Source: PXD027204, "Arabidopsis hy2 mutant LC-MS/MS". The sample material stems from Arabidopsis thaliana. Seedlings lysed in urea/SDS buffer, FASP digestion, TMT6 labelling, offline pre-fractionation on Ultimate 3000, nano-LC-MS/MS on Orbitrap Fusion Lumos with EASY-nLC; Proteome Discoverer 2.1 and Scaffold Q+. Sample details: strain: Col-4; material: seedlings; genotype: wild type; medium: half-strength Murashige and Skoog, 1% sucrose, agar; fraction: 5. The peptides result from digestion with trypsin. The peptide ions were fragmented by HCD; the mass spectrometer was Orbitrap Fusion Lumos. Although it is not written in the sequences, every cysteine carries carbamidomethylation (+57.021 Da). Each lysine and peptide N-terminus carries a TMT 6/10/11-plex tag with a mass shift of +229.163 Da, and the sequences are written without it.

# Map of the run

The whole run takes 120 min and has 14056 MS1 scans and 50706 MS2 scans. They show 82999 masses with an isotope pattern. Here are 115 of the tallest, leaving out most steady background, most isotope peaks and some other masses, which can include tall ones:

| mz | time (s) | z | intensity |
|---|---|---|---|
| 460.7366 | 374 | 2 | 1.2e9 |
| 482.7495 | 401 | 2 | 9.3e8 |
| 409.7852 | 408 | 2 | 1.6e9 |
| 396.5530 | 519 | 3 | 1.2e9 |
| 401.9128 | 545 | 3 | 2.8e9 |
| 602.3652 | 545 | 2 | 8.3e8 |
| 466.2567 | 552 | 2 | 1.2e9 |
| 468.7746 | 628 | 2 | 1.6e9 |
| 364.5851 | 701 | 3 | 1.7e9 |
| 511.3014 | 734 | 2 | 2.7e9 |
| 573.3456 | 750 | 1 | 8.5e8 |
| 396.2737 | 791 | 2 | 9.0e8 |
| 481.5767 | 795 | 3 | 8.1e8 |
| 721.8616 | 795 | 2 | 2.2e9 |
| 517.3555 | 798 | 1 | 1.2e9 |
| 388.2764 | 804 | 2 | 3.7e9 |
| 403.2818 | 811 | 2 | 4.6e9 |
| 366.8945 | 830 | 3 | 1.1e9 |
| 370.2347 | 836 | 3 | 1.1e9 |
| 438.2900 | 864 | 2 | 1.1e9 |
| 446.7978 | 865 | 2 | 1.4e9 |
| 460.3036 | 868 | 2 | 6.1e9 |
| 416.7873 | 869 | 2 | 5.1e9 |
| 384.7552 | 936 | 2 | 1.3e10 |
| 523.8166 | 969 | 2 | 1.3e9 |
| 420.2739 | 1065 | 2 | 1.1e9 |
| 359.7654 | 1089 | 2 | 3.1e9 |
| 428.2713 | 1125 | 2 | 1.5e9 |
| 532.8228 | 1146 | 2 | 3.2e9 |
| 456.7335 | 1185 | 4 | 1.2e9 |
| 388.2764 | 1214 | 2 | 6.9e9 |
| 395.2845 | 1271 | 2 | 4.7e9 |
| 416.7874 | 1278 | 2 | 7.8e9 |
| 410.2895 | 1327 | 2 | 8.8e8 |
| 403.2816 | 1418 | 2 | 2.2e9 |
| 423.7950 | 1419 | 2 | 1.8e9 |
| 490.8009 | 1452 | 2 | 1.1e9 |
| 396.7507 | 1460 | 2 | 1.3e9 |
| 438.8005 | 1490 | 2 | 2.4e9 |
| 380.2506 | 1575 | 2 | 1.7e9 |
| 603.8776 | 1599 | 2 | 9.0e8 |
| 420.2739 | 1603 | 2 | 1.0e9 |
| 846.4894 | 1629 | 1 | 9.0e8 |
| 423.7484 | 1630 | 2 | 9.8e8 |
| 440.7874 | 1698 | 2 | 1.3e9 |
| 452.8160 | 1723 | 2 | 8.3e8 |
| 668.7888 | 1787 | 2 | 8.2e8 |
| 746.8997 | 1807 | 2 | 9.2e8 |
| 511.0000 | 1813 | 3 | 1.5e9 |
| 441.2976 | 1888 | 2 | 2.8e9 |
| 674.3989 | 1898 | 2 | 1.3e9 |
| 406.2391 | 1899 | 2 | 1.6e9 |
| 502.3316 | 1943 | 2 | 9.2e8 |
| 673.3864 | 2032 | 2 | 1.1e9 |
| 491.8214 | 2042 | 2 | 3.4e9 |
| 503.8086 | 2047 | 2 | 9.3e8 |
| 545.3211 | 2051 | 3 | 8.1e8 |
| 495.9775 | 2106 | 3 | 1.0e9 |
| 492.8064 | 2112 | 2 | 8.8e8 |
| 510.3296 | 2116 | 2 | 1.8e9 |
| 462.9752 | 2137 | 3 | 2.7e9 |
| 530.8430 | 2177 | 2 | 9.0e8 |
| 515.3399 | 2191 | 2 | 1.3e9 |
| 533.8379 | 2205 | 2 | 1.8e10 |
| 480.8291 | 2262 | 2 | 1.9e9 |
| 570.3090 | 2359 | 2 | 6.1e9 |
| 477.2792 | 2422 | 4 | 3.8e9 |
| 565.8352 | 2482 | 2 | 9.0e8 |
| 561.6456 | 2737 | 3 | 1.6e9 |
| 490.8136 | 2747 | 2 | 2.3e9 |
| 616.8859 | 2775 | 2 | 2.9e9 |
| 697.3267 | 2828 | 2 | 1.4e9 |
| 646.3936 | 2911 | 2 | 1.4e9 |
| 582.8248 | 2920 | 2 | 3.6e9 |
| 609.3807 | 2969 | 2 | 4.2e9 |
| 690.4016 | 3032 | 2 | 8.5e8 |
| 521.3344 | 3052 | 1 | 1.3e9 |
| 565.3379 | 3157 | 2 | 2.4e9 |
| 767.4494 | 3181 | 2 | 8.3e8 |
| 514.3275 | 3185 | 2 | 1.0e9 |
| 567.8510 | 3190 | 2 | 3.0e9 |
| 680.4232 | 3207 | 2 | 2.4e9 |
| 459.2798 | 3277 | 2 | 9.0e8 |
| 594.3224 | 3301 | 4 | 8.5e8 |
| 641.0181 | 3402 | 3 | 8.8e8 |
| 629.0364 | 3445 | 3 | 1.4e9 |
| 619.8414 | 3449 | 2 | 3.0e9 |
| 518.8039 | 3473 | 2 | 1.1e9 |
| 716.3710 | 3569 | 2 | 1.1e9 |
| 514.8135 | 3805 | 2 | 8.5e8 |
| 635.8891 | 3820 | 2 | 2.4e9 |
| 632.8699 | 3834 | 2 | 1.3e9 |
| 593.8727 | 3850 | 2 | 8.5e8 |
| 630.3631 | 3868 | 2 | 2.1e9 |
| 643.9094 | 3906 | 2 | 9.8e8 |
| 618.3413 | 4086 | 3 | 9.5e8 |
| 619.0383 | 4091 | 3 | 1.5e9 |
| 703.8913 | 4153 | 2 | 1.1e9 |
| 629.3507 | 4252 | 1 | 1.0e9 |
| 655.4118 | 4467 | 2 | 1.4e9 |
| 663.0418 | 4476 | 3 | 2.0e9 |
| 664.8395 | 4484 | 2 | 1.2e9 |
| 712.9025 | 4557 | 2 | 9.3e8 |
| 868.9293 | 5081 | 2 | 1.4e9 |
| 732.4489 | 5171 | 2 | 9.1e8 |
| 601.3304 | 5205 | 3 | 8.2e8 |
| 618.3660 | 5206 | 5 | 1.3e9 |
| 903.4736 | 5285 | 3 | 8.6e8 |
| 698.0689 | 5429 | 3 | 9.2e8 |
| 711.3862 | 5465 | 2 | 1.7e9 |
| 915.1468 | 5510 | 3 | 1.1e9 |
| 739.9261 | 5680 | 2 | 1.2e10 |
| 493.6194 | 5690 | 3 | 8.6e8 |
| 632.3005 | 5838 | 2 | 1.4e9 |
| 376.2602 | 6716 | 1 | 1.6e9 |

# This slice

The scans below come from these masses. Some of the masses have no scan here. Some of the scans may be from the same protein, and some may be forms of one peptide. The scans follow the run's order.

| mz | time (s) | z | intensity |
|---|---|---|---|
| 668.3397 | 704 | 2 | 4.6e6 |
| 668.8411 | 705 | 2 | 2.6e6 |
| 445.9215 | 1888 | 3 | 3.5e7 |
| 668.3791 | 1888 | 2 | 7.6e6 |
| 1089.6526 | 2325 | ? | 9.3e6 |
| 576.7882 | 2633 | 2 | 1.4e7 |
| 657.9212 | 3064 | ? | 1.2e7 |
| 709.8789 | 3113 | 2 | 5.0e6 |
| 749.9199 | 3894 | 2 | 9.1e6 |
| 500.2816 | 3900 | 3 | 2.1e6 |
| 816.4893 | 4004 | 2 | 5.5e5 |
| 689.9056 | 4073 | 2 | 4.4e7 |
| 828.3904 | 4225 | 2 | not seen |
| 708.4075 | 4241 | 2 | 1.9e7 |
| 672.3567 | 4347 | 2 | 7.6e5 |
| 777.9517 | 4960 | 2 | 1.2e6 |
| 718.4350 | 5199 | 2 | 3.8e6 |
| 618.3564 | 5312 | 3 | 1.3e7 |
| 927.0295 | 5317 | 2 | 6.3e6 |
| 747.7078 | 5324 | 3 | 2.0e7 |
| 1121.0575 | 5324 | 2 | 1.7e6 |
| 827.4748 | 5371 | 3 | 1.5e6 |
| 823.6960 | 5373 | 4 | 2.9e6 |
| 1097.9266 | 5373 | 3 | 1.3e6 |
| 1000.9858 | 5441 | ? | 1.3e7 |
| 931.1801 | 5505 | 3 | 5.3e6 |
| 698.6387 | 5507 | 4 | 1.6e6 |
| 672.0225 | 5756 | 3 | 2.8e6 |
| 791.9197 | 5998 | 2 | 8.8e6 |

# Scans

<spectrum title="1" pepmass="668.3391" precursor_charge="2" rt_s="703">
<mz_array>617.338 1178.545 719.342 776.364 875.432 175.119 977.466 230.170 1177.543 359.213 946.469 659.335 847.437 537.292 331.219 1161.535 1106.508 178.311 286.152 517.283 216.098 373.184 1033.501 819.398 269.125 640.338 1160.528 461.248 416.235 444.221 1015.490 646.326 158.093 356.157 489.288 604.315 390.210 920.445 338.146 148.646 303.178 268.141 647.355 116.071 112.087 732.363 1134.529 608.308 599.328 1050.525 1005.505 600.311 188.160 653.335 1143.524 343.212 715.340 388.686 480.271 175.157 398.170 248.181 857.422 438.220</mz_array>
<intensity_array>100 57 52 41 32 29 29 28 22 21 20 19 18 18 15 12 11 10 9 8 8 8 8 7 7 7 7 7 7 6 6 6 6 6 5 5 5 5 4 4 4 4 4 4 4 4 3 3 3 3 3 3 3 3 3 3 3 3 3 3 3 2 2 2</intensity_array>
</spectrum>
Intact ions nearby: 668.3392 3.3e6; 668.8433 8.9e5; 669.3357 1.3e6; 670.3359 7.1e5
Peak assignments: {"175.119": "y1 +R", "303.178": "y2 +Q", "390.210": "y3 +S", "461.248": "y4 +A", "617.338": "y6 +GV", "732.363": "y7 +D", "819.398": "y8 +S", "920.445": "y9 +T", "977.466": "y10 +G", "359.213": "b1 +E", "416.235": "b2 +G", "517.283": "b3 +T", "604.315": "b4 +S", "719.342": "b5 +D", "776.364": "b6 +G", "875.432": "b7 +V", "946.469": "b8 +A", "1033.501": "b9 +S", "158.093": "y1-NH3", "286.152": "y2-NH3", "373.184": "y3-NH3", "444.221": "y4-NH3", "599.328": "y6-H2O", "600.311": "y6-NH3", "715.340": "y7-NH3", "857.422": "b7-H2O", "1015.490": "b9-H2O", "331.219": "a1", "489.288": "a3", "847.437": "a7", "1005.505": "a9", "659.335": "precursor-H2O 2+", "216.098": "int SQ", "112.087": "Imm-R-NH3", "230.170": "whole tag"}
Likeliest peptide: EGTSDGVASQR
Conf.: 99%
Lower-ranked matches: none in contention
From: Cleavage and polyadenylation specificity factor subunit 1 (CPSF160, Q9FGR0)

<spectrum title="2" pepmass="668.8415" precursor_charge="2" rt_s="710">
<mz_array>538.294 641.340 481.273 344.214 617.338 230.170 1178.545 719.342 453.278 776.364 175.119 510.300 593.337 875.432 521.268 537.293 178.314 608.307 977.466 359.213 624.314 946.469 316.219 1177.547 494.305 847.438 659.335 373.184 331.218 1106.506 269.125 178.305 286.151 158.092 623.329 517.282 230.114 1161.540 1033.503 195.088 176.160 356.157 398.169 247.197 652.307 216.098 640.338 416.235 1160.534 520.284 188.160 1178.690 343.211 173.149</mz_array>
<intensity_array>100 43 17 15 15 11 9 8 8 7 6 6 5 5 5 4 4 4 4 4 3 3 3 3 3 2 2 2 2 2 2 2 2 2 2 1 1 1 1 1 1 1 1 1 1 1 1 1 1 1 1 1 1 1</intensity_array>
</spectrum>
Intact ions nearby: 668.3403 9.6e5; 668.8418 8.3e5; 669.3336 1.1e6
Peak assignments: {"175.119": "y1 +R", "617.338": "y6", "977.466": "y10", "359.213": "b1 +E", "416.235": "b2 +G", "517.282": "b3 +T", "719.342": "b5 +SD", "776.364": "b6 +G", "875.432": "b7 +V", "946.469": "b8 +A", "1033.503": "b9 +S", "158.092": "y1-NH3", "286.151": "y2-NH3", "373.184": "y3-NH3", "331.218": "a1", "847.438": "a7", "659.335": "precursor-H2O 2+", "230.170": "whole tag"}
Likeliest peptide: EGTSDGVASQR with an M+1 precursor
Conf.: 99%
Lower-ranked matches: none in contention
From: Cleavage and polyadenylation specificity factor subunit 1 (CPSF160, Q9FGR0)

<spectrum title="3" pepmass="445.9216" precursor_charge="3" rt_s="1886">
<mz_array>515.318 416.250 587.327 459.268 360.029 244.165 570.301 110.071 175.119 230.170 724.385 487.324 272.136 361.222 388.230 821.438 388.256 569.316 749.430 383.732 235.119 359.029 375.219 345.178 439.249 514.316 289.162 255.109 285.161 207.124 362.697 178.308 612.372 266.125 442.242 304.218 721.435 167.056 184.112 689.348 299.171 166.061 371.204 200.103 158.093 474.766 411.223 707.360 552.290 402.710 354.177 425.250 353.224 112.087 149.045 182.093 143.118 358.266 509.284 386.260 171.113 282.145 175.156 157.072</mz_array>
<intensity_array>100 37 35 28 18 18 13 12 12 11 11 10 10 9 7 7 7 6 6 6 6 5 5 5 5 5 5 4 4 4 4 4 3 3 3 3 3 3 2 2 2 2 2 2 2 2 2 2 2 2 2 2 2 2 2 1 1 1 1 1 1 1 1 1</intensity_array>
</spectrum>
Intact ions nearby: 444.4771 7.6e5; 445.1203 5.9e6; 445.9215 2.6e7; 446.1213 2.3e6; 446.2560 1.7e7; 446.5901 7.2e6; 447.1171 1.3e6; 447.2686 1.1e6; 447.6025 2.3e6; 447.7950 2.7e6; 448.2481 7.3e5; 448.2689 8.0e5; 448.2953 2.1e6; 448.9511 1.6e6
Peak assignments: {"175.119": "y1 +R", "289.162": "y2 +N", "388.230": "y3 +V", "459.268": "y4 +A", "587.327": "y5 +Q", "724.385": "y6 +H", "362.697": "y6 2+", "821.438": "y7 +P", "411.223": "y7 2+", "416.250": "b1 +W", "515.318": "b2 +V", "612.372": "b3 +P", "749.430": "b4 +H", "375.219": "b4 2+", "439.249": "b5 2+ +Q", "474.766": "b6 2+ +A", "158.093": "y1-NH3", "272.136": "y2-NH3", "371.204": "y3-NH3", "442.242": "y4-NH3", "570.301": "y5-NH3", "707.360": "y6-NH3", "402.710": "y7-NH3 2+", "388.256": "a1", "487.324": "a2", "721.435": "a4", "143.118": "int AV-CO", "171.113": "int AV", "200.103": "int QA", "207.124": "int PH-CO", "235.119": "int PH", "266.125": "int HQ", "299.171": "int QAV", "110.071": "Imm-H", "112.087": "Imm-R-NH3", "230.170": "whole tag"}
Likeliest peptide: WVPHQAVNR
Conf.: 99%
Lower-ranked matches: none in contention
From: Isoleucine--tRNA ligase, chloroplastic/mitochondrial (OVA2, Q8RXK8)

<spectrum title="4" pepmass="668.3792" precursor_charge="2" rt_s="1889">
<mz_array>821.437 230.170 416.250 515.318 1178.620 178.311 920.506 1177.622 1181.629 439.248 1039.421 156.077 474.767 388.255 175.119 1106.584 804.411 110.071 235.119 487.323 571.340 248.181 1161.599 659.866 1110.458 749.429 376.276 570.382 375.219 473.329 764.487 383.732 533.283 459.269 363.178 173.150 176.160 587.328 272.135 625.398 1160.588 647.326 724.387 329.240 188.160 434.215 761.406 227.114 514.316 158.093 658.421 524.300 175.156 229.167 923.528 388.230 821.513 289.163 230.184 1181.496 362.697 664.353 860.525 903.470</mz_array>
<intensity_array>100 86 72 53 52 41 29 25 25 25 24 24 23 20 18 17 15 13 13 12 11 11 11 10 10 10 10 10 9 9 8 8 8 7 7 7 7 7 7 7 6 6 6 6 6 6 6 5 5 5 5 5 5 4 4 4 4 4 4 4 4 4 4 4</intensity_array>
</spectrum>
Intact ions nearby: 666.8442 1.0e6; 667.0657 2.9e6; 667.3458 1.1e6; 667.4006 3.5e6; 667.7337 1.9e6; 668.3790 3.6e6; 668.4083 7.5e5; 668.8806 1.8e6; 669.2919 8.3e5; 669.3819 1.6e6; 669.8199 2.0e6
Same neutral mass as scan 3, in a different charge state and at about the same time. Shared peaks include scan 3's y1, y2, y3, y4, y5, y6, y6 2+ and y7.
Peak assignments: {"175.119": "y1 +R", "289.163": "y2 +N", "388.230": "y3 +V", "459.269": "y4 +A", "587.328": "y5 +Q", "724.387": "y6 +H", "362.697": "y6 2+", "821.437": "y7 +P", "920.506": "y8 +V", "416.250": "b1 +W", "515.318": "b2 +V", "749.429": "b4 +PH", "375.219": "b4 2+", "439.248": "b5 2+ +Q", "474.767": "b6 2+ +A", "524.300": "b7 2+ +V", "158.093": "y1-NH3", "272.135": "y2-NH3", "804.411": "y7-NH3", "388.255": "a1", "487.323": "a2", "659.866": "precursor-NH3 2+", "235.119": "int PH", "363.178": "int PHQ", "434.215": "int PHQA", "533.283": "int PHQAV", "647.326": "int PHQAVN", "110.071": "Imm-H", "230.170": "whole tag"}
Likeliest peptide: WVPHQAVNR
Conf.: 99%
Lower-ranked matches: none in contention
From: Isoleucine--tRNA ligase, chloroplastic/mitochondrial (OVA2, Q8RXK8)

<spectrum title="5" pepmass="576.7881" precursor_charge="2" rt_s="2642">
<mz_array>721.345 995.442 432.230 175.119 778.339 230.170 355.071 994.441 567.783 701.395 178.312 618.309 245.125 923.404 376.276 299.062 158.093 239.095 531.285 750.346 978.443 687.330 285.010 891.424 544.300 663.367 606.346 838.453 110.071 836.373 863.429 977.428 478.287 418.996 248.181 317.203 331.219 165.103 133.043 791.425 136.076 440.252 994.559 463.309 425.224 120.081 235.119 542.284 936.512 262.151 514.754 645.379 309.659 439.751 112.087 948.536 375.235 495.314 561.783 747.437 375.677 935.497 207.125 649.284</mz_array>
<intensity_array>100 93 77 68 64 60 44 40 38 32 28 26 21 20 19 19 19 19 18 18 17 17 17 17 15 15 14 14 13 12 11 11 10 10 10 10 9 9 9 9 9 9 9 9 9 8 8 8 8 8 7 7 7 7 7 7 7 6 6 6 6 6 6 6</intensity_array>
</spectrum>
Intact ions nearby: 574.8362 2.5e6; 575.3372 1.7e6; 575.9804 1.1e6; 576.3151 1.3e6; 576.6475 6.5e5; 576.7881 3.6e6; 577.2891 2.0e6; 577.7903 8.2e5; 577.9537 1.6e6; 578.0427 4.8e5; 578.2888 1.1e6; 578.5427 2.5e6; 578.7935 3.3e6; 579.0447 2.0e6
Peak assignments: {"175.119": "y1 +R", "262.151": "y2 +S", "375.235": "y3 +I", "721.345": "y5 +WC", "836.373": "y6 +D", "317.203": "b1 +S", "432.230": "b2 +D", "618.309": "b3 +W", "778.339": "b4 +C", "891.424": "b5 +I", "158.093": "y1-NH3", "245.125": "y2-NH3", "750.346": "a4", "863.429": "a5", "567.783": "precursor-H2O 2+", "112.087": "Imm-R-NH3", "133.043": "Imm-C(cam)", "230.170": "whole tag"}
Likeliest peptide: SDWCISR
Conf.: 99%
Lower-ranked matches: none in contention
From: Isoleucine--tRNA ligase, chloroplastic/mitochondrial (OVA2, Q8RXK8)

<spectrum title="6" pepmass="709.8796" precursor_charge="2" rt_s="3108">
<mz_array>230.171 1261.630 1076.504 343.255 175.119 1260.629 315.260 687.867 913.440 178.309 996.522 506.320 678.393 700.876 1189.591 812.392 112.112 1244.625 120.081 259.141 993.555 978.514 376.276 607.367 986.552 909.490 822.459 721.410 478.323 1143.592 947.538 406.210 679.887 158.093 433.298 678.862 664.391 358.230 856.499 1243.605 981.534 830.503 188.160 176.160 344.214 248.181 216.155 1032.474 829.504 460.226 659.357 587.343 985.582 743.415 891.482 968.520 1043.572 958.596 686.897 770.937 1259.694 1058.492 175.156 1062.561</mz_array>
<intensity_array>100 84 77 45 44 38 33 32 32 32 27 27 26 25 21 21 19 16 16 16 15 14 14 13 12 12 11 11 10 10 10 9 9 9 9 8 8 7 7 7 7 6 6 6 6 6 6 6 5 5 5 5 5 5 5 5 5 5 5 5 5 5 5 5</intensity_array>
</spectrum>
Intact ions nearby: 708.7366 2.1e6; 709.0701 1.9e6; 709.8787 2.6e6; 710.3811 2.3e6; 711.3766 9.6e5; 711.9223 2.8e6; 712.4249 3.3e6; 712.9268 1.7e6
Peak assignments: {"175.119": "y1 +R", "812.392": "y8", "913.440": "y9 +T", "1076.504": "y10 +Y", "343.255": "b1 +L", "506.320": "b2 +Y", "607.367": "b3 +T", "664.391": "b4 +G", "721.410": "b5 +G", "822.459": "b6 +T", "909.490": "b7 +S", "996.522": "b8 +S", "1143.592": "b9 +F", "158.093": "y1-NH3", "259.141": "y2-NH3", "406.210": "y3-NH3", "1058.492": "y10-H2O", "891.482": "b7-H2O", "978.514": "b8-H2O", "315.260": "a1", "478.323": "a2", "700.876": "precursor-H2O 2+", "120.081": "Imm-F", "230.171": "whole tag"}
Likeliest peptide: LYTGGTSSFTR
Conf.: 99%
Lower-ranked matches: none in contention
From: Isoleucine--tRNA ligase, chloroplastic/mitochondrial (OVA2, Q8RXK8)

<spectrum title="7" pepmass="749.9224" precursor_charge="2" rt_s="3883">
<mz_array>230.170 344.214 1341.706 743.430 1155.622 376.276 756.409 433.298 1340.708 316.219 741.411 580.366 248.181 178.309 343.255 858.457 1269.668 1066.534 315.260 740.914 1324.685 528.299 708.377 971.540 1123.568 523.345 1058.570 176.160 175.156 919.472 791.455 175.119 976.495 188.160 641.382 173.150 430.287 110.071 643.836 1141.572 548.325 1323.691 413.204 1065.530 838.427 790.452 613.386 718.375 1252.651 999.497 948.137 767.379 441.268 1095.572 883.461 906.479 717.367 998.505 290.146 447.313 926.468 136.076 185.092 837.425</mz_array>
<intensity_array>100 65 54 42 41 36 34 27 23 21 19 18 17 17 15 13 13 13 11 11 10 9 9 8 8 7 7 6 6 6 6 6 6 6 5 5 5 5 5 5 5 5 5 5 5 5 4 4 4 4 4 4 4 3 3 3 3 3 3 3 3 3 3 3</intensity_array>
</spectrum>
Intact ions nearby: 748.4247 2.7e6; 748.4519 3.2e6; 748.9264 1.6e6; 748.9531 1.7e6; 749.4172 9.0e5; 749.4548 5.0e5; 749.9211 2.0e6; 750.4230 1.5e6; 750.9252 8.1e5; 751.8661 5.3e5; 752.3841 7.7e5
Peak assignments: {"376.276": "y1 +K", "523.345": "y2 +F", "580.366": "y3 +G", "743.430": "y4 +Y", "858.457": "y5 +D", "971.540": "y6 +L", "1058.570": "y7 +S", "1155.622": "y8 +P", "344.214": "b1 +N", "441.268": "b2 +P", "528.299": "b3 +S", "641.382": "b4 +L", "756.409": "b5 +D", "919.472": "b6 +Y", "976.495": "b7 +G", "1123.568": "b8 +F", "316.219": "a1", "613.386": "a4", "1095.572": "a8", "740.914": "precursor-H2O 2+", "741.411": "precursor-NH3 2+", "185.092": "int PS", "413.204": "int PSLD", "136.076": "Imm-Y", "230.170": "whole tag"}
Likeliest peptide: NPSLDYGFK
Conf.: 99%
Lower-ranked matches: none in contention
From: Phenylalanine ammonia-lyase 4 (PAL4, Q9SS45) (or a close relative)

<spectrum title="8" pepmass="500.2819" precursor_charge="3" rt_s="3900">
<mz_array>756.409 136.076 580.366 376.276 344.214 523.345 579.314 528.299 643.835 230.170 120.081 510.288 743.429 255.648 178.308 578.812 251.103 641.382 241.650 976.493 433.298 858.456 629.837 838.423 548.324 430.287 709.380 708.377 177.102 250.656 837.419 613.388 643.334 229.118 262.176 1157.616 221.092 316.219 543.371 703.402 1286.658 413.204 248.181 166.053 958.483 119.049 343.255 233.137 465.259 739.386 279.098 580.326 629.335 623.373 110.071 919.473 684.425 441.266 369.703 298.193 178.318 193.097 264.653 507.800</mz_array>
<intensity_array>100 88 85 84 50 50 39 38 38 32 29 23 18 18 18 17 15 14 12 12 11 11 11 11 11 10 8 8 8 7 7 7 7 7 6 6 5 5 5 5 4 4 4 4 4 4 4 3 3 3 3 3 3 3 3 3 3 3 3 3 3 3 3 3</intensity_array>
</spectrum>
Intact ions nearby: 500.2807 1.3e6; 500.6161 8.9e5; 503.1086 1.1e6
The same neutral mass as scan 7, in a different charge state and at about the same time. The peaks in common include scan 7's b5, b6, b7, y1, y2, y3, y4 and y5.
Peak assignments: {"376.276": "y1 +K", "523.345": "y2 +F", "262.176": "y2 2+", "580.366": "y3 +G", "743.429": "y4 +Y", "858.456": "y5 +D", "344.214": "b1 +N", "441.266": "b2 +P", "528.299": "b3 +S", "641.382": "b4 +L", "756.409": "b5 +D", "919.473": "b6 +Y", "976.493": "b7 +G", "510.288": "b3-H2O", "623.373": "b4-H2O", "739.386": "b5-NH3", "958.483": "b7-H2O", "316.219": "a1", "613.388": "a4", "193.097": "int YG-CO", "221.092": "int YG", "229.118": "int LD", "251.103": "int DY-CO", "279.098": "int DY", "413.204": "int PSLD", "120.081": "Imm-F", "136.076": "Imm-Y", "230.170": "whole tag"}
Likeliest peptide: NPSLDYGFK
Conf.: 99%
Lower-ranked matches: none in contention
From: Phenylalanine ammonia-lyase 4 (PAL4, Q9SS45) (or a close relative)

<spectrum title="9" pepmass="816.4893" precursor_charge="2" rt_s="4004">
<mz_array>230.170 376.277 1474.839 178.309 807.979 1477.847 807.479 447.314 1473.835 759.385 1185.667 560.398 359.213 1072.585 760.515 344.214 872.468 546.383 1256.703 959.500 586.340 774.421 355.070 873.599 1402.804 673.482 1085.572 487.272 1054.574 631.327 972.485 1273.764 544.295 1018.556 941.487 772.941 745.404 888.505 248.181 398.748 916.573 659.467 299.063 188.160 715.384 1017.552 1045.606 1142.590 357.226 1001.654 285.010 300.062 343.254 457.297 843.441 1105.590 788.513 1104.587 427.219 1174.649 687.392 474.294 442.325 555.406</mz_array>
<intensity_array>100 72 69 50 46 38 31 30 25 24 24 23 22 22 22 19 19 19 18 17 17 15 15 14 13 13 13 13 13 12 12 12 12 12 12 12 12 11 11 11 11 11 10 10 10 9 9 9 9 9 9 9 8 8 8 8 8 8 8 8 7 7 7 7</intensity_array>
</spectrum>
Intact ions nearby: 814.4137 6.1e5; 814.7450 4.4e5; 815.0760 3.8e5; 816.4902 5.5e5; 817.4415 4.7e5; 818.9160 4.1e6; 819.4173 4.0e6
Peak assignments: {"376.277": "y1 +K", "447.314": "y2 +A", "560.398": "y3 +L", "673.482": "y4 +L", "760.515": "y5 +S", "873.599": "y6 +L", "1001.654": "y7 +Q", "1273.764": "y10 +QGS", "359.213": "b1 +E", "487.272": "b2 +Q", "544.295": "b3 +G", "631.327": "b4 +S", "759.385": "b5 +Q", "872.468": "b6 +L", "959.500": "b7 +S", "1072.585": "b8 +L", "1185.667": "b9 +L", "1256.703": "b10 +A", "941.487": "b7-H2O", "1054.574": "b8-H2O", "807.479": "precursor-H2O 2+", "807.979": "precursor-NH3 2+", "230.170": "whole tag"}
Likeliest peptide: EQGSQLSLLAK
Conf.: 99%
Lower-ranked matches: none in contention
From: Cleavage and polyadenylation specificity factor subunit 1 (CPSF160, Q9FGR0)
Probably mixed in: NLEEQELGLK (2+, m/z 815.98): b2 457.297, y3 546.383, b3 586.340, y4 659.467, b4 715.384, y5 788.513, b5 843.441, y6 916.573, b6 972.485, y7 1045.606, b7 1085.572, b8 1142.590, y8 1174.649

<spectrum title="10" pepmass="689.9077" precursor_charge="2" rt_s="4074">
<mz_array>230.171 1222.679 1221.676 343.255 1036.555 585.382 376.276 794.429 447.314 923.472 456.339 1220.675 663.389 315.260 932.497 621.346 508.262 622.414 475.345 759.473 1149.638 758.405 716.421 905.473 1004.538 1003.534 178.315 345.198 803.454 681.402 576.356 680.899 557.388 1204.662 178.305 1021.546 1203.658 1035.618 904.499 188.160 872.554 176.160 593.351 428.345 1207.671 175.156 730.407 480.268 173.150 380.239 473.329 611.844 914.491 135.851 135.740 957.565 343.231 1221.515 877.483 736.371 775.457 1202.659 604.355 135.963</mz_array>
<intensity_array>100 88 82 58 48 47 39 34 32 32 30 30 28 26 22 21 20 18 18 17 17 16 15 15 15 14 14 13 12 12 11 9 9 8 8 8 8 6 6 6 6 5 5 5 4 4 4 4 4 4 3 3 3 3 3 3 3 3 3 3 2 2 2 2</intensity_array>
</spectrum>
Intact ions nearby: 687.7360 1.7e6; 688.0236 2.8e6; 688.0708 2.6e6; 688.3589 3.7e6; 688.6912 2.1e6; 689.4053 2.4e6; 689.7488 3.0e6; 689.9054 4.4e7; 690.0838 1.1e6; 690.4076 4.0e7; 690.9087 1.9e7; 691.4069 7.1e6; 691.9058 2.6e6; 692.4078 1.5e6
Peak assignments: {"376.276": "y1 +K", "447.314": "y2 +A", "576.356": "y3 +E", "663.389": "y4 +S", "794.429": "y5 +M", "923.472": "y6 +E", "1036.555": "y7 +L", "343.255": "b1 +L", "456.339": "b2 +L", "585.382": "b3 +E", "716.421": "b4 +M", "803.454": "b5 +S", "932.497": "b6 +E", "1003.534": "b7 +A", "914.491": "b6-H2O", "315.260": "a1", "428.345": "a2", "557.388": "a3", "775.457": "a5", "904.499": "a6", "680.899": "precursor-H2O 2+", "230.171": "whole tag", "681.402": "precursor-H2O 2+ isotope"}
Likeliest peptide: LLEMSEAK
Conf.: 99%
Lower-ranked matches: none in contention
From: Isoleucine--tRNA ligase, chloroplastic/mitochondrial (OVA2, Q8RXK8)
Probably mixed in: DYLHFVK (2+, m/z 690.41): y2 475.345, b2 508.262, b3 621.346, y3 622.414, b4 758.405, y4 759.473, y5 872.554, b5 905.473, b6 1004.538, y6 1035.618

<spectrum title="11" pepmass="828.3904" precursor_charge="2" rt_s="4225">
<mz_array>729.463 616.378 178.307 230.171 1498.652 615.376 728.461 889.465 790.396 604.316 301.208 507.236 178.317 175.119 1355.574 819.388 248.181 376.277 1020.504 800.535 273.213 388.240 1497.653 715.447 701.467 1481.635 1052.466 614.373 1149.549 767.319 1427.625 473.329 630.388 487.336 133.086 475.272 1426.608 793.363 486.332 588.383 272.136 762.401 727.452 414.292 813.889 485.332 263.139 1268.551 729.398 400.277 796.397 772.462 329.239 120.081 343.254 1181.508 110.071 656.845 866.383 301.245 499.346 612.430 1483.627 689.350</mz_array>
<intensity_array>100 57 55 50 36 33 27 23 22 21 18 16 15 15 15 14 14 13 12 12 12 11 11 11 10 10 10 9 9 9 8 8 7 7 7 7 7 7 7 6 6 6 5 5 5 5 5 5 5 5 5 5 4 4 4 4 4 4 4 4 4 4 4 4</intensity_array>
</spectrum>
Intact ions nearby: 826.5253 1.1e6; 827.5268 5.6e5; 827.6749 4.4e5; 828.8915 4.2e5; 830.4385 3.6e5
Peak assignments: {"175.119": "y1 +R", "507.236": "y4 +SMN", "767.319": "y6 +ME", "866.383": "y7 +V", "1052.466": "y8 +W", "1181.508": "y9 +E", "1268.551": "y10 +S", "1355.574": "y11 +S", "301.208": "b1 +A", "388.240": "b2 +S", "475.272": "b3 +S", "604.316": "b4 +E", "790.396": "b5 +W", "889.465": "b6 +V", "1020.504": "b7 +M", "1149.549": "b8 +E", "272.136": "y2-NH3", "273.213": "a1", "762.401": "a5", "819.388": "precursor-H2O 2+", "230.171": "whole tag"}
Likeliest peptide: ASSEWVMESMNR
Conf.: 99%
Lower-ranked matches: none in contention
From: Phenylalanine ammonia-lyase 4 (PAL4, Q9SS45)

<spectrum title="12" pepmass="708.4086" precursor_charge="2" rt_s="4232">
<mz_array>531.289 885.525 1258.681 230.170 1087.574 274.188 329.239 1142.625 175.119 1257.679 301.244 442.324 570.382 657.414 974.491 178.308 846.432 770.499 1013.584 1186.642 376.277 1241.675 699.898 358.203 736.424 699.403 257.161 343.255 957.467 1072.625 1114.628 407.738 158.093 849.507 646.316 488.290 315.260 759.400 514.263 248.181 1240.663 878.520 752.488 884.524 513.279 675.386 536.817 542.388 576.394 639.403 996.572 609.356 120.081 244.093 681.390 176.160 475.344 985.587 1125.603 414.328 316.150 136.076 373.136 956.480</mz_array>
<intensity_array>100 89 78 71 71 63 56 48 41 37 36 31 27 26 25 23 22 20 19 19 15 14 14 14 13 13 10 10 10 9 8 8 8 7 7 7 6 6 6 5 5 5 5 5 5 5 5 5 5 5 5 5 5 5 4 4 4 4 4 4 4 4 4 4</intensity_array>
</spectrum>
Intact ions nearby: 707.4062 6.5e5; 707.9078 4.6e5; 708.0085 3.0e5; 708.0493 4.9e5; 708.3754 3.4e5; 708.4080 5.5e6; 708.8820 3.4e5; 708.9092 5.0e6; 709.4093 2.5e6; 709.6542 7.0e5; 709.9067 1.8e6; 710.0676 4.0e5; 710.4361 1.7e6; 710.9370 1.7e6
Peak assignments: {"175.119": "y1 +R", "274.188": "y2 +V", "531.289": "y4 +QE", "646.316": "y5 +D", "759.400": "y6 +L", "846.432": "y7 +S", "974.491": "y8 +Q", "1087.574": "y9 +L", "329.239": "b1 +V", "442.324": "b2 +L", "570.382": "b3 +Q", "657.414": "b4 +S", "770.499": "b5 +L", "885.525": "b6 +D", "1013.584": "b7 +Q", "1142.625": "b8 +E", "158.093": "y1-NH3", "257.161": "y2-NH3", "513.279": "y4-H2O", "514.263": "y4-NH3", "956.480": "y8-H2O", "957.467": "y8-NH3", "639.403": "b4-H2O", "752.488": "b5-H2O", "1125.603": "b8-NH3", "301.244": "a1", "414.328": "a2", "542.388": "a3", "985.587": "a7", "1114.628": "a8", "699.403": "precursor-H2O 2+", "699.898": "precursor-NH3 2+", "244.093": "int DQ", "316.150": "int SLD", "373.136": "int DQE", "230.170": "whole tag"}
Likeliest peptide: VLQSLDQEVR
Conf.: 99%
Lower-ranked matches: none in contention
From: Isoleucine--tRNA ligase, chloroplastic/mitochondrial (OVA2, Q8RXK8)

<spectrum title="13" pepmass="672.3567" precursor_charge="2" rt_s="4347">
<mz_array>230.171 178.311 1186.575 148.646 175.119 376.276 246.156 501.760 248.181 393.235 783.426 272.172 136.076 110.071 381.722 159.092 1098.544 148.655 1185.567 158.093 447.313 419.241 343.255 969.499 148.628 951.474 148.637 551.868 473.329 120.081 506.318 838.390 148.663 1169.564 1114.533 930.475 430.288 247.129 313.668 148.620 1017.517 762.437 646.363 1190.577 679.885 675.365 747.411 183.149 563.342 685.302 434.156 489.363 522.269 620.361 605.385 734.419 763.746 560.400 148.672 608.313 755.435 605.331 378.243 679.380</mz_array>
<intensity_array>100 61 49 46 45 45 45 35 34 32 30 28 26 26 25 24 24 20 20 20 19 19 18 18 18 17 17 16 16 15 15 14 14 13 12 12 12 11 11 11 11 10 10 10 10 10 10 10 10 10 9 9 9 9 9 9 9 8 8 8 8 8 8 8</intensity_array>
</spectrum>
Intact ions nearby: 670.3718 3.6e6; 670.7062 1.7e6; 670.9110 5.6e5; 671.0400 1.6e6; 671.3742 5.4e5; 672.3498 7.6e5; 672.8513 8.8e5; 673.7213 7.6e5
Peak assignments: {"175.119": "y1 +R", "246.156": "y2 +A", "838.390": "y7", "951.474": "y8 +L", "393.235": "b1 +Y", "506.318": "b2 +L", "563.342": "b3 +G", "620.361": "b4 +G", "783.426": "b5 +Y", "969.499": "b6 +W", "1098.544": "b7 +E", "158.093": "y1-NH3", "755.435": "a5", "136.076": "Imm-Y", "159.092": "Imm-W", "230.171": "whole tag"}
Likeliest peptide: YLGGYWEAR
Conf.: 75%
Lower-ranked matches: YIGGYWEAR 10%
From: Oxysterol-binding protein-related protein 1D (ORP1D, Q9SAF0) (or a close relative)

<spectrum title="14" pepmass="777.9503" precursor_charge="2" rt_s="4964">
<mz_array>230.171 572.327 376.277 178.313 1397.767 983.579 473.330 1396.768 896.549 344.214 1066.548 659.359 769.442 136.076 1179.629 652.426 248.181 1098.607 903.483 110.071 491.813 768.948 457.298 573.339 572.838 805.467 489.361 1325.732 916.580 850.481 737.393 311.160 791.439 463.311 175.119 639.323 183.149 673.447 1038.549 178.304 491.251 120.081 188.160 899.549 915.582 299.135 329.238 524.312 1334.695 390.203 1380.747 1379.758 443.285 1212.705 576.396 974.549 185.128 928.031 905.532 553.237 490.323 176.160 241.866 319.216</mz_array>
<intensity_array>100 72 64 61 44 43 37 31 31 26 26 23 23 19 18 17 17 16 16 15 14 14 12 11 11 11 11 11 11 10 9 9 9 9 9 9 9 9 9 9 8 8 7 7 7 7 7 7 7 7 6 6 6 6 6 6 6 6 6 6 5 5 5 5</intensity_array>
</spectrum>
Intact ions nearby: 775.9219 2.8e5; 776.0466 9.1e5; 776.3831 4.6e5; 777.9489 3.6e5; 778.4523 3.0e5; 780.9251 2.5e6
Peak assignments: {"376.277": "y1 +K", "489.361": "y2 +I", "652.426": "y3 +Y", "896.549": "y5 +PF", "983.579": "y6 +S", "1098.607": "y7 +D", "344.214": "b1 +N", "457.298": "b2 +L", "572.327": "b3 +D", "659.359": "b4 +S", "903.483": "b6 +PF", "1066.548": "b7 +Y", "1179.629": "b8 +I", "1038.549": "a7", "768.948": "precursor-H2O 2+", "769.442": "precursor-NH3 2+", "120.081": "Imm-F", "136.076": "Imm-Y", "230.171": "whole tag"}
Likeliest peptide: NLDSPFYIK
Conf.: 99%
Lower-ranked matches: none in contention
From: Pentatricopeptide repeat-containing protein At1g01970 (At1g01970, Q9LPC4)

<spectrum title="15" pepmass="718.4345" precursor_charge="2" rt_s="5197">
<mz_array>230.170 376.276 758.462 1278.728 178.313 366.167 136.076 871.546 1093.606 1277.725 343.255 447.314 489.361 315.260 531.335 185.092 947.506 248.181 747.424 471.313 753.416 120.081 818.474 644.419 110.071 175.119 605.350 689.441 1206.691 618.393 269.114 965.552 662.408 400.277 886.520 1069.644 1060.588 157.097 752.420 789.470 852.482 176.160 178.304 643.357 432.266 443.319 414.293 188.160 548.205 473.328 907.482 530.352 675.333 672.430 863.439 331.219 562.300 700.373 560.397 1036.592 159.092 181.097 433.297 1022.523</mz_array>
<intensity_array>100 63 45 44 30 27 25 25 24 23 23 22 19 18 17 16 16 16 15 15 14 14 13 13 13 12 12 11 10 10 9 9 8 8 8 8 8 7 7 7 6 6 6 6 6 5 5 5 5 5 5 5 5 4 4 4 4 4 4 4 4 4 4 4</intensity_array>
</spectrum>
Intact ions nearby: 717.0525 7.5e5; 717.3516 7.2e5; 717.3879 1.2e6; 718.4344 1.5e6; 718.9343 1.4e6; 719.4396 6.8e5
Peak assignments: {"376.276": "y1 +K", "489.361": "y2 +L", "689.441": "y4 +AE", "965.552": "y6 +FE", "1036.592": "y7 +A", "1093.606": "y8 +G", "343.255": "b1 +I", "400.277": "b2 +G", "471.313": "b3 +A", "747.424": "b5 +FE", "947.506": "b7 +AE", "1060.588": "b8 +L", "315.260": "a1", "443.319": "a3", "120.081": "Imm-F", "230.170": "whole tag"}
Likeliest peptide: IGAFEAELK
Conf.: 99%
Lower-ranked matches: none in contention
From: Phenylalanine ammonia-lyase 4 (PAL4, Q9SS45) (or a close relative)

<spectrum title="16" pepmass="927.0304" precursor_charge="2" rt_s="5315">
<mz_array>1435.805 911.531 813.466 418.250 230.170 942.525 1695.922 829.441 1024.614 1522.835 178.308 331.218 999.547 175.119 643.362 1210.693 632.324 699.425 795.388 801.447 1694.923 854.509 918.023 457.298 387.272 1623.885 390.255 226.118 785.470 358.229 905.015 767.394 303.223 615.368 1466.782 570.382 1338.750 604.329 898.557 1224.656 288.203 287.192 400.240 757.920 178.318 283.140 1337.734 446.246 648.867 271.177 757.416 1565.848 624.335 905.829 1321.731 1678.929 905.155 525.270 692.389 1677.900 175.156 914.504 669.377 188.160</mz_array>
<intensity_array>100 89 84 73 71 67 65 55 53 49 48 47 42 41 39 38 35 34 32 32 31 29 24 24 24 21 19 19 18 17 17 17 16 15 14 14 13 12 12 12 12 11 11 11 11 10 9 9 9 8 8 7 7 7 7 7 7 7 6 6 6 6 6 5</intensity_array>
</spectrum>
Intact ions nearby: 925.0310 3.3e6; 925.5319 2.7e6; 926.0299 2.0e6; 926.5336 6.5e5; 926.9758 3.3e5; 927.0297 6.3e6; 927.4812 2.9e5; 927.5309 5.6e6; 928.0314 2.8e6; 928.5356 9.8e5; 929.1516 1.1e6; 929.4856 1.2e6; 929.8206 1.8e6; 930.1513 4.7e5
Peak assignments: {"175.119": "y1 +R", "288.203": "y2 +I", "387.272": "y3 +V", "854.509": "y7", "911.531": "y8 +G", "1024.614": "y9 +L", "1210.693": "y10 +W", "1338.750": "y11 +Q", "1435.805": "y12 +P", "1522.835": "y13 +S", "331.218": "b1 +T", "418.250": "b2 +S", "643.362": "b4 +PQ", "829.441": "b5 +W", "942.525": "b6 +L", "999.547": "b7 +G", "1224.656": "b9 +PQ", "1337.734": "b10 +I", "1466.782": "b11 +E", "1565.848": "b12 +V", "1678.929": "b13 +I", "271.177": "y2-NH3", "1321.731": "y11-NH3", "400.240": "b2-H2O", "303.223": "a1", "390.255": "a2", "615.368": "a4", "801.447": "a5", "918.023": "precursor-H2O 2+", "226.118": "int PQ", "283.140": "int GPQ", "230.170": "whole tag"}
Likeliest peptide: TSPQWLGPQIEVIR
Conf.: 99%
Lower-ranked matches: none in contention
From: Phenylalanine ammonia-lyase 4 (PAL4, Q9SS45) (or a close relative)

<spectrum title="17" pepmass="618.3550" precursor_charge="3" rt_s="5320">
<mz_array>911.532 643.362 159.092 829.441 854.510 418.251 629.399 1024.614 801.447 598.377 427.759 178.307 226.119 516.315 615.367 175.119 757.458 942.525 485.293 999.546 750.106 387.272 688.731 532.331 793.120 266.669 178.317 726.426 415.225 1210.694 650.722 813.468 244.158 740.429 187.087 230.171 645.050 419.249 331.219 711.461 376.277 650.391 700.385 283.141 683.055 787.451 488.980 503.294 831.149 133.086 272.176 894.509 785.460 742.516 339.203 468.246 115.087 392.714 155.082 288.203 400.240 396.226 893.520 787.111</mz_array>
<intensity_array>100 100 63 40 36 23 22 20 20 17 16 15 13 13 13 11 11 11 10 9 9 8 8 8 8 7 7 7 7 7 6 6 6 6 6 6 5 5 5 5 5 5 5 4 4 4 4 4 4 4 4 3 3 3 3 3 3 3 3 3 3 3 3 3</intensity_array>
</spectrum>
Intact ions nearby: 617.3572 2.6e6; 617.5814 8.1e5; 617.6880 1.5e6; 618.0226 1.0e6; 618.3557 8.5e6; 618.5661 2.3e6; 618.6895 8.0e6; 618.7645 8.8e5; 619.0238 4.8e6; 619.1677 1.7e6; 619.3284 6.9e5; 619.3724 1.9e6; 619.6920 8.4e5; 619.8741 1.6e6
Same neutral mass as scan 16, at another charge and at about the same time. Recurring here: that scan's b7, y1, y2, y3, y7, y8, y9 and y10.
Peak assignments: {"175.119": "y1 +R", "288.203": "y2 +I", "387.272": "y3 +V", "516.315": "y4 +E", "629.399": "y5 +I", "757.458": "y6 +Q", "854.510": "y7 +P", "427.759": "y7 2+", "911.532": "y8 +G", "1024.614": "y9 +L", "1210.694": "y10 +W", "331.219": "b1 +T", "418.251": "b2 +S", "643.362": "b4 +PQ", "829.441": "b5 +W", "942.525": "b6 +L", "999.546": "b7 +G", "740.429": "y6-NH3", "419.249": "y7-NH3 2+", "893.520": "y8-H2O", "894.509": "y8-NH3", "400.240": "b2-H2O", "615.367": "a4", "801.447": "a5", "155.082": "int GP", "226.119": "int PQ", "283.141": "int GPQ", "339.203": "int PQI", "396.226": "int LGPQ", "468.246": "int PQIE", "159.092": "Imm-W", "230.171": "whole tag"}
Likeliest peptide: TSPQWLGPQIEVIR
Conf.: 99%
Lower-ranked matches: none in contention
From: Phenylalanine ammonia-lyase 4 (PAL4, Q9SS45) (or a close relative)

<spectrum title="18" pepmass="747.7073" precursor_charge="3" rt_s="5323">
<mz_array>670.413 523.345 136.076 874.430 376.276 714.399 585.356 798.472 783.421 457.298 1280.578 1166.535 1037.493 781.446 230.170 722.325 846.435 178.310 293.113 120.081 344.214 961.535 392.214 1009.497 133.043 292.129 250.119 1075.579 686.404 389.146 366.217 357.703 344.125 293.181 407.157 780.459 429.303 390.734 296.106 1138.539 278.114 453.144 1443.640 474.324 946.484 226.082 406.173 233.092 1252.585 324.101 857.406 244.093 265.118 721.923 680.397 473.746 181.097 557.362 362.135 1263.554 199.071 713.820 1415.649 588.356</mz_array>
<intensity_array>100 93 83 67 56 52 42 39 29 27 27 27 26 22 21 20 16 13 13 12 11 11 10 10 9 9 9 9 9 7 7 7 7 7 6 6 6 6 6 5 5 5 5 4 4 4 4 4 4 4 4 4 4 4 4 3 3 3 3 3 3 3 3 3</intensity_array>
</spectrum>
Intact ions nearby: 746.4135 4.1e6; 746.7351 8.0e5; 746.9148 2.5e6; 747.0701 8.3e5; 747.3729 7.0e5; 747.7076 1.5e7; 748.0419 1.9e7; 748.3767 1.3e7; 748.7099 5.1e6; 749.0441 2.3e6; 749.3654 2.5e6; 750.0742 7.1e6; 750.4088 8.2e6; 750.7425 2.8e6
Peak assignments: {"376.276": "y1 +K", "523.345": "y2 +F", "670.413": "y3 +F", "798.472": "y4 +Q", "961.535": "y5 +Y", "1075.579": "y6 +N", "344.214": "b1 +N", "457.298": "b2 +I", "585.356": "b3 +Q", "714.399": "b4 +E", "874.430": "b5 +C", "1037.493": "b6 +Y", "1166.535": "b7 +E", "1280.578": "b8 +N", "1443.640": "b9 +Y", "780.459": "y4-H2O", "781.446": "y4-NH3", "857.406": "b5-NH3", "1263.554": "b8-NH3", "429.303": "a2", "557.362": "a3", "686.404": "a4", "846.435": "a5", "1009.497": "a6", "1138.539": "a7", "1252.585": "a8", "1415.649": "a9", "226.082": "int EN-H2O", "244.093": "int EN", "250.119": "int NY-CO", "265.118": "int YE-CO", "278.114": "int NY", "292.129": "int YQ", "293.113": "int YE", "296.106": "int CY-CO", "324.101": "int CY", "389.146": "int YEN-H2O", "406.173": "int NYQ", "407.157": "int YEN", "453.144": "int ECY", "120.081": "Imm-F", "133.043": "Imm-C(cam)", "136.076": "Imm-Y", "230.170": "whole tag"}
Likeliest peptide: NIQECYENYQFFK
Conf.: 99%
Lower-ranked matches: none in contention
From: Isoleucine--tRNA ligase, chloroplastic/mitochondrial (OVA2, Q8RXK8)

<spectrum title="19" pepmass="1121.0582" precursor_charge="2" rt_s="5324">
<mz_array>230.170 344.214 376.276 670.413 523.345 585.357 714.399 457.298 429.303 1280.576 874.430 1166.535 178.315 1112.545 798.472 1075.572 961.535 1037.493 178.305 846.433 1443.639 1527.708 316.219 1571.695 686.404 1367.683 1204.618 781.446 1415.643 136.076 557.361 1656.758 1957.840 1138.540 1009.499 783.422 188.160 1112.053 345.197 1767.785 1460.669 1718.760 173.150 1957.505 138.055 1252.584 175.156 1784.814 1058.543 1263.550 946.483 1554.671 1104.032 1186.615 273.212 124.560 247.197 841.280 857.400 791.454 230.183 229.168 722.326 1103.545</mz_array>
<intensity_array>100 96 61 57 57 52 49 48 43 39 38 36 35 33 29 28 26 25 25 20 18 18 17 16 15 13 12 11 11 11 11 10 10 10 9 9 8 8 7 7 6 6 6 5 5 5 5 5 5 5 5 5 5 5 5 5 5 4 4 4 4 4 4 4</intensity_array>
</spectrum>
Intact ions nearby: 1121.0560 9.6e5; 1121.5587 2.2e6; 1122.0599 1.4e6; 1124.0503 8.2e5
Same neutral mass as scan 18, in a different charge state and at about the same time. Recurring here: scan 18's b8, b9, y1, y2, y3, y4, y5 and y6.
Peak assignments: {"376.276": "y1 +K", "523.345": "y2 +F", "670.413": "y3 +F", "798.472": "y4 +Q", "961.535": "y5 +Y", "1075.572": "y6 +N", "1204.618": "y7 +E", "1367.683": "y8 +Y", "1527.708": "y9 +C", "1656.758": "y10 +E", "1784.814": "y11 +Q", "344.214": "b1 +N", "457.298": "b2 +I", "585.357": "b3 +Q", "714.399": "b4 +E", "874.430": "b5 +C", "1037.493": "b6 +Y", "1166.535": "b7 +E", "1280.576": "b8 +N", "1443.639": "b9 +Y", "1571.695": "b10 +Q", "1718.760": "b11 +F", "781.446": "y4-NH3", "1058.543": "y6-NH3", "1186.615": "y7-H2O", "1767.785": "y11-NH3", "857.400": "b5-NH3", "1263.550": "b8-NH3", "1554.671": "b10-NH3", "316.219": "a1", "429.303": "a2", "557.361": "a3", "686.404": "a4", "846.433": "a5", "1009.499": "a6", "1138.540": "a7", "1252.584": "a8", "1415.643": "a9", "1112.053": "precursor-H2O 2+", "1112.545": "precursor-NH3 2+", "136.076": "Imm-Y", "230.170": "whole tag"}
Likeliest peptide: NIQECYENYQFFK
Conf.: 99%
Lower-ranked matches: none in contention
From: Isoleucine--tRNA ligase, chloroplastic/mitochondrial (OVA2, Q8RXK8)

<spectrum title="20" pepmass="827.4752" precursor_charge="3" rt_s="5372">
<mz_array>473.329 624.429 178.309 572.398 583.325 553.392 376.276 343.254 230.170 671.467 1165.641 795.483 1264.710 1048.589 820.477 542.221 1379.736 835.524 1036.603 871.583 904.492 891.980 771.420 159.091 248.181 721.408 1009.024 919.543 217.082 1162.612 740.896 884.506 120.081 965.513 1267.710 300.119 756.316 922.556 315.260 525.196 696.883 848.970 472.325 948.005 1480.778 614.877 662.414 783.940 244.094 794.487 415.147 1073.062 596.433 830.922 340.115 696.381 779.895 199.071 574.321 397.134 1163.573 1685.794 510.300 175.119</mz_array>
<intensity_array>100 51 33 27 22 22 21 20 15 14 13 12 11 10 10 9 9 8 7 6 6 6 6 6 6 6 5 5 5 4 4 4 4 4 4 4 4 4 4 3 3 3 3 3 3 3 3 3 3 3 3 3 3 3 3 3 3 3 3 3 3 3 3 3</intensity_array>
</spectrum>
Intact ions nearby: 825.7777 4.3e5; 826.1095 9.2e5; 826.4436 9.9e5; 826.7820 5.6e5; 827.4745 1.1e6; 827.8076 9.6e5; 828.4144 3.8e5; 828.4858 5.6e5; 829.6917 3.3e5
Peak assignments: {"376.276": "y1 +K", "473.329": "y2 +P", "572.398": "y3 +V", "671.467": "y4 +V", "871.583": "y6 +SL", "343.254": "b1 +L", "553.392": "b3 +PI", "624.429": "b4 +A", "835.524": "b6 +PN", "922.556": "b7 +S", "1036.603": "b8 +N", "1165.641": "b9 +E", "1264.710": "b10 +V", "1379.736": "b11 +D", "1480.778": "b12 +T", "771.420": "y12-NH3 2+", "315.260": "a1", "596.433": "a4", "199.071": "int DT-H2O", "217.082": "int DT", "244.094": "int NE", "542.221": "int PNSNE", "230.170": "whole tag"}
Likeliest peptide: LPIAPNSNEVDTESLVVPK
Conf.: 99%
Lower-ranked matches: none in contention
From: hypothetical protein (AT9943_LOCUS659, A0A7G2DSW7)

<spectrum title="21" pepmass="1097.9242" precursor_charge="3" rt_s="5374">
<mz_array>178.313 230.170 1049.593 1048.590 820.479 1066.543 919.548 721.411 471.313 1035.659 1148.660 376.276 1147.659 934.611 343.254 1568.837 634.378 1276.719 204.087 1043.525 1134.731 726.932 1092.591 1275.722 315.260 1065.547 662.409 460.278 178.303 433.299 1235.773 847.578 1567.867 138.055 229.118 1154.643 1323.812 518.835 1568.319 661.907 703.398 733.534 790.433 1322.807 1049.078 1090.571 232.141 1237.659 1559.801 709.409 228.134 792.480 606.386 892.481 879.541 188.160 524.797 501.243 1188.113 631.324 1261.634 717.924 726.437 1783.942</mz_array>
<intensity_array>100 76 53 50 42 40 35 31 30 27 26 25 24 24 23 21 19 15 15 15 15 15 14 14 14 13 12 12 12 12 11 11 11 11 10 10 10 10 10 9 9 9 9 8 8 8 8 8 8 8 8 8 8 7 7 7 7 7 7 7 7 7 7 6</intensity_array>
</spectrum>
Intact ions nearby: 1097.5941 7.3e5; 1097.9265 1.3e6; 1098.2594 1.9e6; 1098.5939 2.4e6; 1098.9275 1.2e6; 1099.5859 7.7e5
Peak assignments: {"376.276": "y1 +K", "733.534": "y2 +K", "847.578": "y3 +N", "934.611": "y4 +S", "1035.659": "y5 +T", "1134.731": "y6 +V", "1235.773": "y7 +T", "1322.807": "y8 +S", "661.907": "y8 2+", "343.254": "b1 +L", "471.313": "b2 +Q", "634.378": "b3 +Y", "721.411": "b4 +S", "820.479": "b5 +V", "919.548": "b6 +V", "1048.590": "b7 +E", "1147.659": "b8 +V", "1275.722": "b9 +Q", "703.398": "b4-H2O", "315.260": "a1", "606.386": "a3", "792.480": "a5", "228.134": "int VQ", "229.118": "int VE", "230.170": "whole tag", "662.409": "y8 2+ isotope", "1049.593": "b7 isotope", "1148.660": "b8 isotope", "1276.719": "b9 isotope", "1323.812": "y8 isotope"}
Likeliest peptide: LQYSVVEVQSFSEDESTVTSNKK
Conf.: 99%
Lower-ranked matches: none in contention
From: Isoleucine--tRNA ligase, chloroplastic/mitochondrial (OVA2, Q8RXK8)

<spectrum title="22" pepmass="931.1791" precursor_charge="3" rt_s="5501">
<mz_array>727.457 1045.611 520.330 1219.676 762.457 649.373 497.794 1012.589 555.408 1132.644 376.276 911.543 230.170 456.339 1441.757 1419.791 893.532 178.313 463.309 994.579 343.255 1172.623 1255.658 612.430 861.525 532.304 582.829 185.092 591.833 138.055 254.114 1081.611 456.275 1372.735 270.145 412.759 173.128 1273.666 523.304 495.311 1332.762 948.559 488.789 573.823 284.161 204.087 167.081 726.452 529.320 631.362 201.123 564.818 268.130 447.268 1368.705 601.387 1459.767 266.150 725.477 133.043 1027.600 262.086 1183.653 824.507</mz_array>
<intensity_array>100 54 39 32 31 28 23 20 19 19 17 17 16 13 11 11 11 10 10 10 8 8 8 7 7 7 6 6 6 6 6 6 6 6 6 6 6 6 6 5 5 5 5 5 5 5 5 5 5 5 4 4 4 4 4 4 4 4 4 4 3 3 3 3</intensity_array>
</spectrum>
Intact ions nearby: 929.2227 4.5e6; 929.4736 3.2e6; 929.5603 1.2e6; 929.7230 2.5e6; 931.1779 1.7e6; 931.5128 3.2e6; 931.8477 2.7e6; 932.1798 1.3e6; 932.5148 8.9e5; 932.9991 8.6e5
Peak assignments: {"376.276": "y1 +K", "463.309": "y2 +S", "520.330": "y3 +G", "649.373": "y4 +E", "762.457": "y5 +L", "861.525": "y6 +V", "948.559": "y7 +S", "1045.611": "y8 +P", "523.304": "y8 2+", "1132.644": "y9 +S", "1219.676": "y10 +S", "1332.762": "y11 +I", "1419.791": "y12 +S", "343.255": "b1 +L", "456.339": "b2 +L", "555.408": "b3 +V", "612.430": "b4 +G", "727.457": "b5 +D", "824.507": "b6 +P", "911.543": "b7 +S", "1012.589": "b8 +T", "1172.623": "b9 +C", "1273.666": "b10 +T", "1372.735": "b11 +V", "1459.767": "b12 +S", "631.362": "y4-H2O", "1027.600": "y8-H2O", "893.532": "b7-H2O", "994.579": "b8-H2O", "1255.658": "b10-H2O", "1441.757": "b12-H2O", "167.081": "int PS-H2O", "173.128": "int TV-CO", "185.092": "int PS", "201.123": "int TV", "262.086": "int TC", "266.150": "int PSV-H2O", "284.161": "int PSV", "133.043": "Imm-C(cam)", "230.170": "whole tag"}
Likeliest peptide: LLVGDPSTCTVSISSPSVLEGSK
Conf.: 99%
Lower-ranked matches: none in contention
From: Cleavage and polyadenylation specificity factor subunit 1 (CPSF160, Q9FGR0)

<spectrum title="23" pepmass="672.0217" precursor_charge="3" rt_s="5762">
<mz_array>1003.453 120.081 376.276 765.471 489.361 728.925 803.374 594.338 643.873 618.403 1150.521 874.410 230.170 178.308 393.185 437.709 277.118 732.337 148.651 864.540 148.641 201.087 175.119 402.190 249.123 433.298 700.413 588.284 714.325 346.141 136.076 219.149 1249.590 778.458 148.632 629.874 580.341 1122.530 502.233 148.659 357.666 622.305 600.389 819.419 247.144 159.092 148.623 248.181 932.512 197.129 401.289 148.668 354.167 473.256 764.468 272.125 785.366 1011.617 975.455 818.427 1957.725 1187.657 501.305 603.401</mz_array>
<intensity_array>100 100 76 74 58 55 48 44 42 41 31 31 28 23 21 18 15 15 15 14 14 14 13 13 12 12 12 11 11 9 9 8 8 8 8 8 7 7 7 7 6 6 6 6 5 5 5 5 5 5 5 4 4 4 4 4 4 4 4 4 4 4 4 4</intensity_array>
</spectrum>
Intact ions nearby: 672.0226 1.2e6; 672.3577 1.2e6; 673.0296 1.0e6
Peak assignments: {"376.276": "y1 +K", "489.361": "y2 +L", "618.403": "y3 +E", "765.471": "y4 +F", "864.540": "y5 +V", "1011.617": "y6 +F", "473.256": "b2 +NE", "588.284": "b3 +D", "732.337": "b5 +GS", "803.374": "b6 +A", "874.410": "b7 +A", "1003.453": "b8 +E", "1150.521": "b9 +F", "1249.590": "b10 +V", "600.389": "y3-H2O", "714.325": "b5-H2O", "785.366": "b6-H2O", "975.455": "a8", "1122.530": "a9", "201.087": "int AE", "219.149": "int FV-CO", "247.144": "int FV", "249.123": "int EF-CO", "272.125": "int AAE", "277.118": "int EF", "120.081": "Imm-F", "230.170": "whole tag"}
Likeliest peptide: NEDGSAAEFVFELK
Conf.: 99%
Lower-ranked matches: none in contention
From: Isoleucine--tRNA ligase, chloroplastic/mitochondrial (OVA2, Q8RXK8)

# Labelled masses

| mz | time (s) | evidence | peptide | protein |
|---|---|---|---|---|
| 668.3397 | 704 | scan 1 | EGTSDGVASQR | CPSF160 |
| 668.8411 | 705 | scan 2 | EGTSDGVASQR with an M+1 precursor | CPSF160 |
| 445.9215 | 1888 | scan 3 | WVPHQAVNR | OVA2 |
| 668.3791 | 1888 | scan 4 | WVPHQAVNR | OVA2 |
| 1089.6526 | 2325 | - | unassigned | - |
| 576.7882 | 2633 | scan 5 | SDWCISR | OVA2 |
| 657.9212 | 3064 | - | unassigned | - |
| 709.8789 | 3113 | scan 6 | LYTGGTSSFTR | OVA2 |
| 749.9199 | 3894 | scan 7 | NPSLDYGFK | PAL4 (or a close relative) |
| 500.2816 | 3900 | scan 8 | NPSLDYGFK | PAL4 (or a close relative) |
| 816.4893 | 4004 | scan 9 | EQGSQLSLLAK | CPSF160 |
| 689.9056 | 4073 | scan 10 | LLEMSEAK | OVA2 |
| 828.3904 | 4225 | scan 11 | ASSEWVMESMNR | PAL4 |
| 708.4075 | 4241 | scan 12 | VLQSLDQEVR | OVA2 |
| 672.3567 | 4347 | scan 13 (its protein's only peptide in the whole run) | YLGGYWEAR (I or L uncertain) | ORP1D (or a close relative) (rests on one peptide) |
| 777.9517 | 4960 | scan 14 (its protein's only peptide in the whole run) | NLDSPFYIK | At1g01970 (rests on one peptide) |
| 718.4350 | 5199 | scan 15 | IGAFEAELK | PAL4 (or a close relative) |
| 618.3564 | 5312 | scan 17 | TSPQWLGPQIEVIR | PAL4 (or a close relative) |
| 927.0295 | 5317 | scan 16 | TSPQWLGPQIEVIR | PAL4 (or a close relative) |
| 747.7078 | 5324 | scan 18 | NIQECYENYQFFK | OVA2 |
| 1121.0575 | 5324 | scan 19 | NIQECYENYQFFK | OVA2 |
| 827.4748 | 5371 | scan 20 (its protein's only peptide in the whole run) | LPIAPNSNEVDTESLVVPK | hypothetical protein (A0A7G2DSW7) (rests on one peptide) |
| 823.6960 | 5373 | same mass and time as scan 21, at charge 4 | LQYSVVEVQSFSEDESTVTSNKK | OVA2 |
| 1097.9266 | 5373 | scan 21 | LQYSVVEVQSFSEDESTVTSNKK | OVA2 |
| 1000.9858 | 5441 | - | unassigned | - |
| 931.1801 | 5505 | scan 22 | LLVGDPSTCTVSISSPSVLEGSK | CPSF160 |
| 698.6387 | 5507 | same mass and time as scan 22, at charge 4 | LLVGDPSTCTVSISSPSVLEGSK | CPSF160 |
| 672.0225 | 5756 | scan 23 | NEDGSAAEFVFELK | OVA2 |
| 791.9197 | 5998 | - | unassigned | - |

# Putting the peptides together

- Scans 1, 2, 9 and 22: 3 peptides of Cleavage and polyadenylation specificity factor subunit 1 (CPSF160, Q9FGR0). These scans cover residues 710-732, 923-933 and 1244-1254 of its 1442 residues.
- Scans 3, 4, 5, 6, 10, 12, 18, 19, 21 and 23: 8 peptides of Isoleucine--tRNA ligase, chloroplastic/mitochondrial (OVA2, Q8RXK8). These scans cover residues 203-212, 355-377, 562-570, 579-585, 827-839, 864-874, 913-926 and 989-996 of its 1093 residues.
- Scans 7, 8, 11, 15, 16 and 17: 4 peptides of Phenylalanine ammonia-lyase 4 (PAL4, Q9SS45). These scans cover residues 83-94, 346-359, 439-447 and 610-618 of its 707 residues. 3 of the peptides could also come from a close relative.